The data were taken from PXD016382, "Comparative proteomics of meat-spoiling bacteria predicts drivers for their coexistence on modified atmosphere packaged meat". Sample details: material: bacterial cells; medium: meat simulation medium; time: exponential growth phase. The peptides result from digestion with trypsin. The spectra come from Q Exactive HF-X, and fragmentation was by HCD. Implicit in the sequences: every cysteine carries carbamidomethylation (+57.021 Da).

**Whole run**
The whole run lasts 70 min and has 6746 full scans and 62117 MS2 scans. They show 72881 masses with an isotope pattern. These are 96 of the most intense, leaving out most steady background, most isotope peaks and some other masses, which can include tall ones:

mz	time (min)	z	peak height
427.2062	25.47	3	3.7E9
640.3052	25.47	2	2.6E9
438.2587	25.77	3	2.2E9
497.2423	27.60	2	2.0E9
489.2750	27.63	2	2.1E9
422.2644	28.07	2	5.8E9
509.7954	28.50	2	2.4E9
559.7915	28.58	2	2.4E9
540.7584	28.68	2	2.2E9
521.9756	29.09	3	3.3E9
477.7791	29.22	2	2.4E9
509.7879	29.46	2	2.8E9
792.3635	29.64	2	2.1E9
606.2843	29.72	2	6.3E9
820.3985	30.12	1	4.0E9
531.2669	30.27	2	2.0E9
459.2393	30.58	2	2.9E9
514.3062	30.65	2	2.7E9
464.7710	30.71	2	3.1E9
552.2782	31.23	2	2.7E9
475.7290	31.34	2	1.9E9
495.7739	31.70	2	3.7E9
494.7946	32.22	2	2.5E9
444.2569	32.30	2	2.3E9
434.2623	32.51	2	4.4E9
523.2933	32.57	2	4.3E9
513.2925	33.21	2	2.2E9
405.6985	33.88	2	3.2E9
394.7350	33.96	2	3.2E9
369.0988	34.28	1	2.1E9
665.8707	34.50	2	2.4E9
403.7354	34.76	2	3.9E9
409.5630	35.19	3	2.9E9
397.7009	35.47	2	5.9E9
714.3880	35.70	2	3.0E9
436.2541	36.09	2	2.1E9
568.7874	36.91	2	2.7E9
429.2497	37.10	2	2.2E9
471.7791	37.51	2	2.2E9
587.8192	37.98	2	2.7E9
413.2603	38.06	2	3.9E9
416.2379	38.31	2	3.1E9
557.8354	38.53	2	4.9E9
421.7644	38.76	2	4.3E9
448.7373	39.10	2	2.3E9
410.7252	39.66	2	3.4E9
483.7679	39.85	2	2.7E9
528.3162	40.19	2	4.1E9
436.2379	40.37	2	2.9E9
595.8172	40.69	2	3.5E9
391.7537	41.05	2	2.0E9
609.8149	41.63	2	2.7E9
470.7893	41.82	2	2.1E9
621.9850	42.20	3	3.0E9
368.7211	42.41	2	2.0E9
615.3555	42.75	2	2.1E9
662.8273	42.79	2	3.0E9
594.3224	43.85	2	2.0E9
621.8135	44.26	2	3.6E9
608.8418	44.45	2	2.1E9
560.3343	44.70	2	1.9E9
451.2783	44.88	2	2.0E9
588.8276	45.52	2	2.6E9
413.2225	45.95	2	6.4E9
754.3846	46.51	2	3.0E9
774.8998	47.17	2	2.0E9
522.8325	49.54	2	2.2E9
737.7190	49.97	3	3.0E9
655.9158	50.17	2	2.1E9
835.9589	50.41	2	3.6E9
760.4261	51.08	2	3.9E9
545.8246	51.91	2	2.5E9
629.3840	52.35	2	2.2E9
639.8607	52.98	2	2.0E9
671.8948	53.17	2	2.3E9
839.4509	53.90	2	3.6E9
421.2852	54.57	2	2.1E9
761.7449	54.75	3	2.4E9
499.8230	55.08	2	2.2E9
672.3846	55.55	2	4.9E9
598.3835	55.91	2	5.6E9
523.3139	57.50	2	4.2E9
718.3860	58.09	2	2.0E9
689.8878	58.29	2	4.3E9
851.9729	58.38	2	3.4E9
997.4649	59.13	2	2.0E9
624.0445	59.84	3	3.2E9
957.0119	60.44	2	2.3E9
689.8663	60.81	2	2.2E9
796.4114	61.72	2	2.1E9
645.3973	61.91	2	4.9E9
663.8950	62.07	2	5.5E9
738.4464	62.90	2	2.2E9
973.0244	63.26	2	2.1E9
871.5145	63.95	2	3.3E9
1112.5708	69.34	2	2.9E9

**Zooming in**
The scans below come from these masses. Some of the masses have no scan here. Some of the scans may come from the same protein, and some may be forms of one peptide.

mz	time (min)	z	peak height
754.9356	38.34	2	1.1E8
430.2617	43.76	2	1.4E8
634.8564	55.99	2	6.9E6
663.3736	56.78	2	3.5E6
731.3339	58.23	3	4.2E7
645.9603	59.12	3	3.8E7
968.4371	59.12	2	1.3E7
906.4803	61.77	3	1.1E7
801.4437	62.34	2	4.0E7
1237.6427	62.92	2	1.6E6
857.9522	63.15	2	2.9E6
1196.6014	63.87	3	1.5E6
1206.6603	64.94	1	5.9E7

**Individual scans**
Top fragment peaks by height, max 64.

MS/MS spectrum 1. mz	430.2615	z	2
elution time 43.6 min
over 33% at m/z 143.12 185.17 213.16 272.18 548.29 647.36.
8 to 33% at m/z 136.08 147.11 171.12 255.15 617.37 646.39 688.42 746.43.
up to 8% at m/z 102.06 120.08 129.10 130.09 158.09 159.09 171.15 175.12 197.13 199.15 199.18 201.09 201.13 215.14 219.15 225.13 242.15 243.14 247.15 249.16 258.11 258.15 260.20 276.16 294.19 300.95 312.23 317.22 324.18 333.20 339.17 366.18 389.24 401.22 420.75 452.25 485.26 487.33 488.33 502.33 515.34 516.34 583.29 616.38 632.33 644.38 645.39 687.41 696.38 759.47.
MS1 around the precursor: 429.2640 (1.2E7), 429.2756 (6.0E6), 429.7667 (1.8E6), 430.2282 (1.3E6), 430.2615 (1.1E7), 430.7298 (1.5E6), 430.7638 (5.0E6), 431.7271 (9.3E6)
Sequence: IVVFEPR
P(correct): 99%
From: Cell division protein SepF (sepF, A0AAW8RAY9)
Peak labels: 102.06 -> imm(E); 120.08 -> imm(F); 158.09 -> y1-NH3; 171.15 -> int(VV-CO); 175.12 -> y1; 185.17 -> a2; 199.15 -> int(VV); 213.16 -> b2; 219.15 -> int(VF-CO); 247.15 -> int(VF); 255.15 -> y2-NH3; 272.18 -> y2; 312.23 -> b3; 324.18 -> y5²⁺; 401.22 -> y3; 548.29 -> y4; 647.36 -> y5; 746.43 -> y6

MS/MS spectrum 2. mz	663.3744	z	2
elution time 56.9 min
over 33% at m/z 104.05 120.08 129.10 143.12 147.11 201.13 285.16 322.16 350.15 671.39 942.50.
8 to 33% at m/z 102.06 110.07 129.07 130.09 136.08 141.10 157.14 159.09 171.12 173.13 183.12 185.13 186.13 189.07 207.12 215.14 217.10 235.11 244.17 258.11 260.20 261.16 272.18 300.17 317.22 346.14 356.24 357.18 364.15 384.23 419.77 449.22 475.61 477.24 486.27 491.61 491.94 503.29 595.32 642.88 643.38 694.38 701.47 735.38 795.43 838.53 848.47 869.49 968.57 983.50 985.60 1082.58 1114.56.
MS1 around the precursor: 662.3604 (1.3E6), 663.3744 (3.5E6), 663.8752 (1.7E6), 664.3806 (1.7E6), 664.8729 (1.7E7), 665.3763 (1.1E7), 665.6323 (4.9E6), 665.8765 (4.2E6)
Sequence: GLNVFTVYDGIK
P(correct): 90%
From: Alkaline phosphatase (CKN69_12880, A0A2R8A1R6)
Peak labels: 120.08 -> imm(F); 129.10 -> y1-H2O; 130.09 -> y1-NH3; 136.08 -> imm(Y); 143.12 -> a2; 147.11 -> y1; 171.12 -> b2; 260.20 -> y2; 285.16 -> b3; 317.22 -> y3; 384.23 -> b4; 595.32 -> y5; 694.38 -> y6; 795.43 -> y7; 942.50 -> y8

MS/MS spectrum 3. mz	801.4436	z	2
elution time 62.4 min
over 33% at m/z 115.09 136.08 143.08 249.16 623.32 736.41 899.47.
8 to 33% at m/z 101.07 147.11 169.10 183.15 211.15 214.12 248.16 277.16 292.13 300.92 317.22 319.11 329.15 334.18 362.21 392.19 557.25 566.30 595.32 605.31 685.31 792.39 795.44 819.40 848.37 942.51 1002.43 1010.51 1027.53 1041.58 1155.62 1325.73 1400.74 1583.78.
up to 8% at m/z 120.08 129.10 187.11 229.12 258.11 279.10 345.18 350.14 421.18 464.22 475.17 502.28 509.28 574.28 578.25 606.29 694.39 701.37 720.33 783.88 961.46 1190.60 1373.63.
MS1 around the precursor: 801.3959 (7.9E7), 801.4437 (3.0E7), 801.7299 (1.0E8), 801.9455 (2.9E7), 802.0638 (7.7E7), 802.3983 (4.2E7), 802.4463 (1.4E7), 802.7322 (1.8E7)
Against scan 2, the neutral mass is about 276.14 Da heavier. Shared peaks include scan 2's y1, y3, y5, y6, y7 and y8.
Sequence: YLGLNVFTVYDGIK
P(correct): 99%
From: Alkaline phosphatase (CKN69_12880, A0A2R8A1R6)
Peak labels: 120.08 -> imm(F); 129.10 -> y1-H2O; 136.08 -> imm(Y); 147.11 -> y1; 249.16 -> a2; 277.16 -> b2; 317.22 -> y3; 334.18 -> b3; 595.32 -> y5; 694.39 -> y6; 795.44 -> y7; 942.51 -> y8; 1041.58 -> y9; 1155.62 -> y10; 1325.73 -> y12

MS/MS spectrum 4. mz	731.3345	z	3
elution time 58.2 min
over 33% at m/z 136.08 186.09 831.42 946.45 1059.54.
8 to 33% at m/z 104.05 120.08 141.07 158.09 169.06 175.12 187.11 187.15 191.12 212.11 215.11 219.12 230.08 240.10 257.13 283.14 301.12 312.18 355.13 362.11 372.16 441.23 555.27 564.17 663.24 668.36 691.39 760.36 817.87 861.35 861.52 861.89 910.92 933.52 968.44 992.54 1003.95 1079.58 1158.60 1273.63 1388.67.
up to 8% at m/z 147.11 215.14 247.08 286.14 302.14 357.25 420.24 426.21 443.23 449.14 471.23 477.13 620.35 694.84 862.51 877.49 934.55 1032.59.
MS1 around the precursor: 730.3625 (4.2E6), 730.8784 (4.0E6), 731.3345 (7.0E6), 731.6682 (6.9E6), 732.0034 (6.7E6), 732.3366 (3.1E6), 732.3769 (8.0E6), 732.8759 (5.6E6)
Sequence: ANADVSDMDDVLDYLNEHR
P(correct): 99%
From: Alkaline phosphatase (CKN69_12880, A0A2R8A1R6)
Peak labels: 104.05 -> imm(M); 136.08 -> imm(Y); 158.09 -> a2; 169.06 -> b2-NH3; 175.12 -> y1; 186.09 -> b2; 187.11 -> int(VS); 215.11 -> int(DV); 240.10 -> b3-NH3; 247.08 -> int(DM); 257.13 -> b3; 286.14 -> int(ADV); 301.12 -> int(NAD); 302.14 -> int(DVS); 312.18 -> y2; 355.13 -> b4-NH3; 362.11 -> int(DMD); 372.16 -> b4; 441.23 -> y3; 449.14 -> int(SDMD); 471.23 -> b5; 477.13 -> int(DMDD); 555.27 -> y4; 668.36 -> y5; 694.84 -> y11²⁺; 760.36 -> y12²⁺; 817.87 -> y13²⁺; 831.42 -> y6; 910.92 -> y15²⁺; 946.45 -> y7; 968.44 -> y16²⁺; 1003.95 -> y17²⁺; 1059.54 -> y8; 1158.60 -> y9; 1273.63 -> y10; 1388.67 -> y11
Another precursor seems to contribute: FAYSMGIASIMAAK (2+), giving 147.11 -> y1; 219.12 -> b2; 620.35 -> y6; 691.39 -> y7; 992.54 -> y10; 1079.58 -> y11

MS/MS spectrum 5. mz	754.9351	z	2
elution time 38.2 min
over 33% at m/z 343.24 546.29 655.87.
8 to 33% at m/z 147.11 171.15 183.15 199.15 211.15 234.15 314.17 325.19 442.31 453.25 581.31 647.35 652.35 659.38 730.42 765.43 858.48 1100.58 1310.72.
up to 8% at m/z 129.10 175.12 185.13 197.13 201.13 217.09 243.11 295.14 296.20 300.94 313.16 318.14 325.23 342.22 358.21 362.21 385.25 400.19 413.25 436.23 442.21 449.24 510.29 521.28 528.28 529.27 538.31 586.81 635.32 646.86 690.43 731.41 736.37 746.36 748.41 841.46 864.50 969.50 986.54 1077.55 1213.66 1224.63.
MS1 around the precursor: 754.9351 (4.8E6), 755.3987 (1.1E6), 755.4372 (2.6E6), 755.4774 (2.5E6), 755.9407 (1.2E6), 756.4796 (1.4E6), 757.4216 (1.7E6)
Sequence: VVPLNQQAIPSQSK
P(correct): 99%
From: Cell division protein SepF (sepF, A0AAW8RAY9)
Peak labels: 129.10 -> y1-H2O; 147.11 -> y1; 171.15 -> a2; 183.15 -> int(PL-CO); 185.13 -> int(AI); 197.13 -> int(VP); 199.15 -> b2; 211.15 -> int(PL); 234.15 -> y2; 243.11 -> int(NQ); 295.14 -> int(PSQ-H2O); 296.20 -> b3; 313.16 -> int(PSQ); 325.19 -> int(PLN); 362.21 -> y3; 400.19 -> int(PSQS); 442.21 -> int(NQQA); 449.24 -> y4; 453.25 -> int(PLNQ); 528.28 -> y5-H2O; 529.27 -> y5-NH3; 546.29 -> y5; 581.31 -> int(PLNQQ); 646.86 -> y12-H2O²⁺; 647.35 -> y12-NH3²⁺; 652.35 -> int(PLNQQA); 655.87 -> y12²⁺; 659.38 -> y6; 730.42 -> y7; 841.46 -> y8-NH3; 858.48 -> y8; 969.50 -> y9-NH3; 986.54 -> y9; 1100.58 -> y10; 1310.72 -> y12

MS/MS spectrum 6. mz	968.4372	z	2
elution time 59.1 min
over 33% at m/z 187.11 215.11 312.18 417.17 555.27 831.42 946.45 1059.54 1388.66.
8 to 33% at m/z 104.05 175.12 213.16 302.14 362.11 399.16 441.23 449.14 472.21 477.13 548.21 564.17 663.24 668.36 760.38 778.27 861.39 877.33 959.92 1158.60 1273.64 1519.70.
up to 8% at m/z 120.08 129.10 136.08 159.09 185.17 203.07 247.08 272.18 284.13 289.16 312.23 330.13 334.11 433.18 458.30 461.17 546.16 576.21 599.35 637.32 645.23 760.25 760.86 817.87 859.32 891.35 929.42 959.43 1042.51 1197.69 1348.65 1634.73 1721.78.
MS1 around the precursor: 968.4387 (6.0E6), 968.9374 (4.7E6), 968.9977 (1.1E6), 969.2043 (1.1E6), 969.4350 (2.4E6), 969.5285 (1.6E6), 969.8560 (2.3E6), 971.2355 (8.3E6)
Compared with scan 4, the neutral mass is about 256.12 Da lighter. Recurring here: that scan's y5, y6, y7, y8, y9, y10, y11 and y13²⁺. Shifted by that mass: that scan's b5 to 215.11 (b2 here).
Sequence: DVSDMDDVLDYLNEHR
P(correct): 99%
From: Alkaline phosphatase (CKN69_12880, A0A2R8A1R6)
Peak labels: 104.05 -> imm(M); 136.08 -> imm(Y); 175.12 -> y1; 185.17 -> int(VL-CO); 187.11 -> a2; 203.07 -> int(SD); 213.16 -> int(VL); 215.11 -> b2; 247.08 -> int(DM); 284.13 -> b3-H2O; 302.14 -> b3; 312.18 -> y2; 330.13 -> int(DDV); 334.11 -> int(SDM); 362.11 -> int(DMD); 399.16 -> b4-H2O; 417.17 -> b4; 433.18 -> int(VSDM); 441.23 -> y3; 449.14 -> int(SDMD); 461.17 -> int(MDDV); 477.13 -> int(DMDD); 548.21 -> b5; 555.27 -> y4; 637.32 -> y10²⁺; 645.23 -> b6-H2O; 663.24 -> b6; 668.36 -> y5; 778.27 -> b7; 817.87 -> y13²⁺; 831.42 -> y6; 859.32 -> b8-H2O; 861.39 -> y14²⁺; 877.33 -> b8; 929.42 -> y7-NH3; 946.45 -> y7; 959.43 -> precursor-H2O²⁺; 959.92 -> precursor-NH3²⁺; 1042.51 -> y8-NH3; 1059.54 -> y8; 1158.60 -> y9; 1273.64 -> y10; 1388.66 -> y11; 1519.70 -> y12; 1634.73 -> y13; 1721.78 -> y14

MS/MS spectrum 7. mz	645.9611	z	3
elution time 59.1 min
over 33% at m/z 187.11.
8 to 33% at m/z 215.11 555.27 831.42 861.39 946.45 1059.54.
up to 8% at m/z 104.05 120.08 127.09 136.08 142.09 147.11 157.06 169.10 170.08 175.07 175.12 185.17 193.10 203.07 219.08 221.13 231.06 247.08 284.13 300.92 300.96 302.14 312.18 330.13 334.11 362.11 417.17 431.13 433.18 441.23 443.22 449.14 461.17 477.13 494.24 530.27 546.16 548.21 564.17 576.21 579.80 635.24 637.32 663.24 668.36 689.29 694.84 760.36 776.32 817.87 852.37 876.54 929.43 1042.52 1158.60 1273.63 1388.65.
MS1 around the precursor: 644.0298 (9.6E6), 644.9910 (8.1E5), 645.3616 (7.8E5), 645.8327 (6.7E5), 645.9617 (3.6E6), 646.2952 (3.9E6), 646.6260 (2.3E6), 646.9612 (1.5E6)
Same neutral mass as scan 6, in a different charge state and at about the same time. The peaks in common include that scan's y7, y8, y9, y10, y10²⁺, y11, y13²⁺ and y14²⁺.
Sequence: DVSDMDDVLDYLNEHR
P(correct): 99%
From: Alkaline phosphatase (CKN69_12880, A0A2R8A1R6)
Peak labels: 104.05 -> imm(M); 136.08 -> imm(Y); 175.07 -> int(SD-CO); 175.12 -> y1; 187.11 -> a2; 203.07 -> int(SD); 215.11 -> b2; 219.08 -> int(DM-CO); 231.06 -> int(DD); 247.08 -> int(DM); 284.13 -> b3-H2O; 302.14 -> b3; 312.18 -> y2; 330.13 -> int(DDV); 334.11 -> int(SDM); 362.11 -> int(DMD); 417.17 -> b4; 433.18 -> int(VSDM); 441.23 -> y3; 443.22 -> int(DDVL); 449.14 -> int(SDMD); 461.17 -> int(MDDV); 477.13 -> int(DMDD); 494.24 -> int(LNEH); 530.27 -> y8²⁺; 548.21 -> b5; 555.27 -> y4; 579.80 -> y9²⁺; 635.24 -> a6; 637.32 -> y10²⁺; 663.24 -> b6; 668.36 -> y5; 694.84 -> y11²⁺; 760.36 -> y12²⁺; 817.87 -> y13²⁺; 831.42 -> y6; 852.37 -> y14-H2O²⁺; 861.39 -> y14²⁺; 946.45 -> y7; 1059.54 -> y8; 1158.60 -> y9; 1273.63 -> y10; 1388.65 -> y11

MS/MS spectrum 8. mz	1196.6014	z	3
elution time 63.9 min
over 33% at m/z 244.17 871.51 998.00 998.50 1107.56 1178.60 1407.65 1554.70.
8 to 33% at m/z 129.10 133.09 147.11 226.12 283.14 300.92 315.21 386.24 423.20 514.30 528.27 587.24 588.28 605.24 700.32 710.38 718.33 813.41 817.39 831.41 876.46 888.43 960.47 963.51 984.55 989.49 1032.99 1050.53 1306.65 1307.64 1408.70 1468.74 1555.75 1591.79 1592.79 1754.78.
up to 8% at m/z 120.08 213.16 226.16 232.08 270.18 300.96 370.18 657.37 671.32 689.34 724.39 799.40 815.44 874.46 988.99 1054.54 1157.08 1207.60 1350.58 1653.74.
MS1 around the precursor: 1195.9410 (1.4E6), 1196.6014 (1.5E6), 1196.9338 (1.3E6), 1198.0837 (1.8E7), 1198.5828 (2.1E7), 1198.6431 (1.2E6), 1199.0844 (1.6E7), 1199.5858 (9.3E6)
Sequence: TSDAETILENSLFGLPQGSAFTQ[Deamidated]AGSSNTFQAAPK via the M+1 peak
P(correct): 85%
From: Alkaline phosphatase (CKN69_12880, A0A2R8A1R6)
Peak labels: 120.08 -> imm(F); 129.10 -> y1-H2O; 147.11 -> y1; 226.16 -> y2-H2O; 244.17 -> y2; 283.14 -> int(PQG); 315.21 -> y3; 370.18 -> int(PQGS); 386.24 -> y4; 514.30 -> y5; 587.24 -> b6-H2O; 588.28 -> int(PQGSAF); 605.24 -> b6; 700.32 -> b7-H2O; 718.33 -> b7; 813.41 -> b8-H2O; 831.41 -> b8; 876.46 -> y8; 960.47 -> b9; 963.51 -> y9; 989.49 -> y20-H2O²⁺; 998.50 -> y20²⁺; 1050.53 -> y10; 1107.56 -> y11; 1157.08 -> y23²⁺; 1178.60 -> y12; 1307.64 -> y13; 1408.70 -> y14; 1555.75 -> y15; 1591.79 -> b15; 1592.79 -> b15+i

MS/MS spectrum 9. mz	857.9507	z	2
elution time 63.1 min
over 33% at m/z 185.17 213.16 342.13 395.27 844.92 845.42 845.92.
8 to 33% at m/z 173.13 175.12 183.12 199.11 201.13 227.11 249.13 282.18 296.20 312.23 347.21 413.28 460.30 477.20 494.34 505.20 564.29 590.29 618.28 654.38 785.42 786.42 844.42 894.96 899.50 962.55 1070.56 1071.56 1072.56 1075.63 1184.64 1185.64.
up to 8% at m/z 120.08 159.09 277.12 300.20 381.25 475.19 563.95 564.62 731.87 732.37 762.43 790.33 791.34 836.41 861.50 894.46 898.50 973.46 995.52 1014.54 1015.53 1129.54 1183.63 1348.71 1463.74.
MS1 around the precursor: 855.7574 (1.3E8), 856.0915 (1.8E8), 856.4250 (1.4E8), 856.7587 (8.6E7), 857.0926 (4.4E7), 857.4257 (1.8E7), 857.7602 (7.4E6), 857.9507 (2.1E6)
Sequence: EFTDFLTVNTMLGVK
P(correct): 90%
From: Alkaline phosphatase (CKN69_12880, A0A2R8A1R6)
Peak labels: 120.08 -> imm(F); 249.13 -> a2; 277.12 -> b2; 475.19 -> b4-H2O; 762.43 -> y7; 861.50 -> y8; 962.55 -> y9; 1075.63 -> y10

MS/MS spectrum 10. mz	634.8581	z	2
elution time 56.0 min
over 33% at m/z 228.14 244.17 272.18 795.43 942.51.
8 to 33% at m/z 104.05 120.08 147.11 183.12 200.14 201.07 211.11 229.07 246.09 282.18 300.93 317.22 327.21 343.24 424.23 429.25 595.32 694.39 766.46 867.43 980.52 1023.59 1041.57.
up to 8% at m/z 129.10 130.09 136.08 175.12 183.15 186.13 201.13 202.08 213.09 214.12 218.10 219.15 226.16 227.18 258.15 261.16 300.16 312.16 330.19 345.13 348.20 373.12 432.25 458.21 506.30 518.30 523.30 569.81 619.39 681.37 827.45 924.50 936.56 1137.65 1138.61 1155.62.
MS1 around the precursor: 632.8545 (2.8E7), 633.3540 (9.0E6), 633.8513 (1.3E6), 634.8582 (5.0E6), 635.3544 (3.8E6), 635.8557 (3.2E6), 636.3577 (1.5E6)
Compared with scan 2, the neutral mass is about 57.03 Da lighter. The peaks in common include scan 2's y1, y3, y5, y6, y7 and y8. Shifted by that mass: that scan's b4 to 327.21 (b3 here).
Sequence: LNVFTVYDGIK
P(correct): 99%
From: Alkaline phosphatase (CKN69_12880, A0A2R8A1R6)
Peak labels: 120.08 -> imm(F); 129.10 -> y1-H2O; 130.09 -> y1-NH3; 136.08 -> imm(Y); 147.11 -> y1; 183.12 -> int(TV-H2O); 186.13 -> int(NV-CO); 200.14 -> a2; 201.13 -> int(TV); 211.11 -> b2-NH3; 214.12 -> int(NV); 228.14 -> b2; 317.22 -> y3; 327.21 -> b3; 330.19 -> int(VFT-H2O); 348.20 -> int(VFT); 432.25 -> y4; 595.32 -> y5; 694.39 -> y6; 795.43 -> y7; 924.50 -> y8-H2O; 942.51 -> y8; 1041.57 -> y9; 1155.62 -> y10

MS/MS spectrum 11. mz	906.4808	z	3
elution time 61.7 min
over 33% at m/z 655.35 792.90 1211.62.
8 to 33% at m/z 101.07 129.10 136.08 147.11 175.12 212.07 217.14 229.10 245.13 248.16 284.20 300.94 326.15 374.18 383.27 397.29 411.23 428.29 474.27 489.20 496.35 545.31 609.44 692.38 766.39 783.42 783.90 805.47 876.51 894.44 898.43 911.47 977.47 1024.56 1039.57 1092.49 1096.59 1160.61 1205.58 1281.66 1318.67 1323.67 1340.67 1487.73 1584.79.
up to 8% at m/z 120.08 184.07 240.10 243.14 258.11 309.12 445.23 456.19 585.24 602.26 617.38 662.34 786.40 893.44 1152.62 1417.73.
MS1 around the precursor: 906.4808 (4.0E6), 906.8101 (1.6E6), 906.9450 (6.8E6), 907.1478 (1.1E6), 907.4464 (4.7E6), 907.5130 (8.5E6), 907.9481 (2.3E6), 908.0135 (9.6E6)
Sequence: DKLLFQESAQYLEQLQQPFYTK
P(correct): 99%
From: Alkaline phosphatase (CKN69_12880, A0A2R8A1R6)
Peak labels: 101.07 -> imm(Q); 120.08 -> imm(F); 129.10 -> y1-H2O; 136.08 -> imm(Y); 147.11 -> y1; 248.16 -> y2; 411.23 -> y3; 617.38 -> b5; 655.35 -> y5; 662.34 -> b11²⁺; 766.39 -> y6-NH3; 783.42 -> y6; 894.44 -> y7-NH3; 911.47 -> y7; 1024.56 -> y8; 1152.62 -> y9; 1160.61 -> b10; 1281.66 -> y10; 1323.67 -> b11
Another precursor seems to contribute: NNPFENGYAIFAGLER (2+), giving 175.12 -> y1; 229.10 -> b2; 326.15 -> b3; 474.27 -> y4; 545.31 -> y5; 602.26 -> b5; 692.38 -> y6; 805.47 -> y7; 876.51 -> y8; 1039.57 -> y9; 1096.59 -> y10

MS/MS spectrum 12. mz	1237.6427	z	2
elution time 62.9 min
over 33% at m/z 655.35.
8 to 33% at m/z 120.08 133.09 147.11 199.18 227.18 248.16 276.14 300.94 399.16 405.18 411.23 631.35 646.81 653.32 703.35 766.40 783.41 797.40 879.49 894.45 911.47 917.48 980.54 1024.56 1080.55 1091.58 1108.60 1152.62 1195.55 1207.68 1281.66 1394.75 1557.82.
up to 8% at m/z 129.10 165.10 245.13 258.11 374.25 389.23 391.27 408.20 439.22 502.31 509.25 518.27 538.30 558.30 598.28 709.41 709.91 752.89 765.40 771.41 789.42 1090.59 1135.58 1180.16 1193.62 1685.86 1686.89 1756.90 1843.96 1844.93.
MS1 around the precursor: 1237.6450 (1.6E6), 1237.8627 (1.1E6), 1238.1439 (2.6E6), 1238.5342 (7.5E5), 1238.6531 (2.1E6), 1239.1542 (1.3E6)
Against scan 11, the neutral mass is about 243.15 Da lighter. The peaks in common include scan 11's y2, y3, y5, y6, y7, y8, y9 and y10.
Sequence: LLFQESAQYLEQLQQPFYTK
P(correct): 90%
From: Alkaline phosphatase (CKN69_12880, A0A2R8A1R6)
Peak labels: 120.08 -> imm(F); 129.10 -> y1-H2O; 147.11 -> y1; 199.18 -> a2; 227.18 -> b2; 245.13 -> int(PF); 248.16 -> y2; 258.11 -> int(QE); 276.14 -> int(FQ); 374.25 -> b3; 389.23 -> int(LFQ); 405.18 -> int(FQE); 408.20 -> int(PFY); 411.23 -> y3; 502.31 -> b4; 509.25 -> int(PFYT); 518.27 -> int(LFQE); 558.30 -> y4; 631.35 -> b5; 655.35 -> y5; 765.40 -> y6-H2O; 771.41 -> b7-H2O; 783.41 -> y6; 789.42 -> b7; 894.45 -> y7-NH3; 911.47 -> y7; 917.48 -> b8; 1024.56 -> y8; 1080.55 -> b9; 1135.58 -> y9-NH3; 1152.62 -> y9; 1281.66 -> y10; 1394.75 -> y11; 1557.82 -> y12; 1756.90 -> y14; 1843.96 -> y15

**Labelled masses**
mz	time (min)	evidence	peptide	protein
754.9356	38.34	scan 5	VVPLNQQAIPSQSK	sepF
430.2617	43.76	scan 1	IVVFEPR	sepF
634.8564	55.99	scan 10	LNVFTVYDGIK	Alkaline phosphatase (A0A2R8A1R6)
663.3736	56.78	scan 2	GLNVFTVYDGIK	Alkaline phosphatase (A0A2R8A1R6)
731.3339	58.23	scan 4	ANADVSDMDDVLDYLNEHR	Alkaline phosphatase (A0A2R8A1R6)
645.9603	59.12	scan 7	DVSDMDDVLDYLNEHR	Alkaline phosphatase (A0A2R8A1R6)
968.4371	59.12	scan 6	DVSDMDDVLDYLNEHR	Alkaline phosphatase (A0A2R8A1R6)
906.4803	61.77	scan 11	DKLLFQESAQYLEQLQQPFYTK	Alkaline phosphatase (A0A2R8A1R6)
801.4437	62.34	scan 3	YLGLNVFTVYDGIK	Alkaline phosphatase (A0A2R8A1R6)
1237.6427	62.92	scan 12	LLFQESAQYLEQLQQPFYTK	Alkaline phosphatase (A0A2R8A1R6)
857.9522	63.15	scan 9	EFTDFLTVNTMLGVK	Alkaline phosphatase (A0A2R8A1R6)
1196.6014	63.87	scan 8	TSDAETILENSLFGLPQGSAFTQ[Deamidated]AGSSNTFQAAPK via the M+1 peak	Alkaline phosphatase (A0A2R8A1R6)
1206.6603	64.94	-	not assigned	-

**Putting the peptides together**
- Scans 1 and 5: 2 peptides of Cell division protein SepF (sepF, A0AAW8RAY9). These scans cover residues 66-86 of its 165 residues.
- Scans 2, 3, 4, 6, 7, 8, 9, 10, 11 and 12: 9 peptides of Alkaline phosphatase (CKN69_12880, A0A2R8A1R6). These scans cover residues 98-112, 199-212, 221-239, 310-344 and 399-420 of its 713 residues.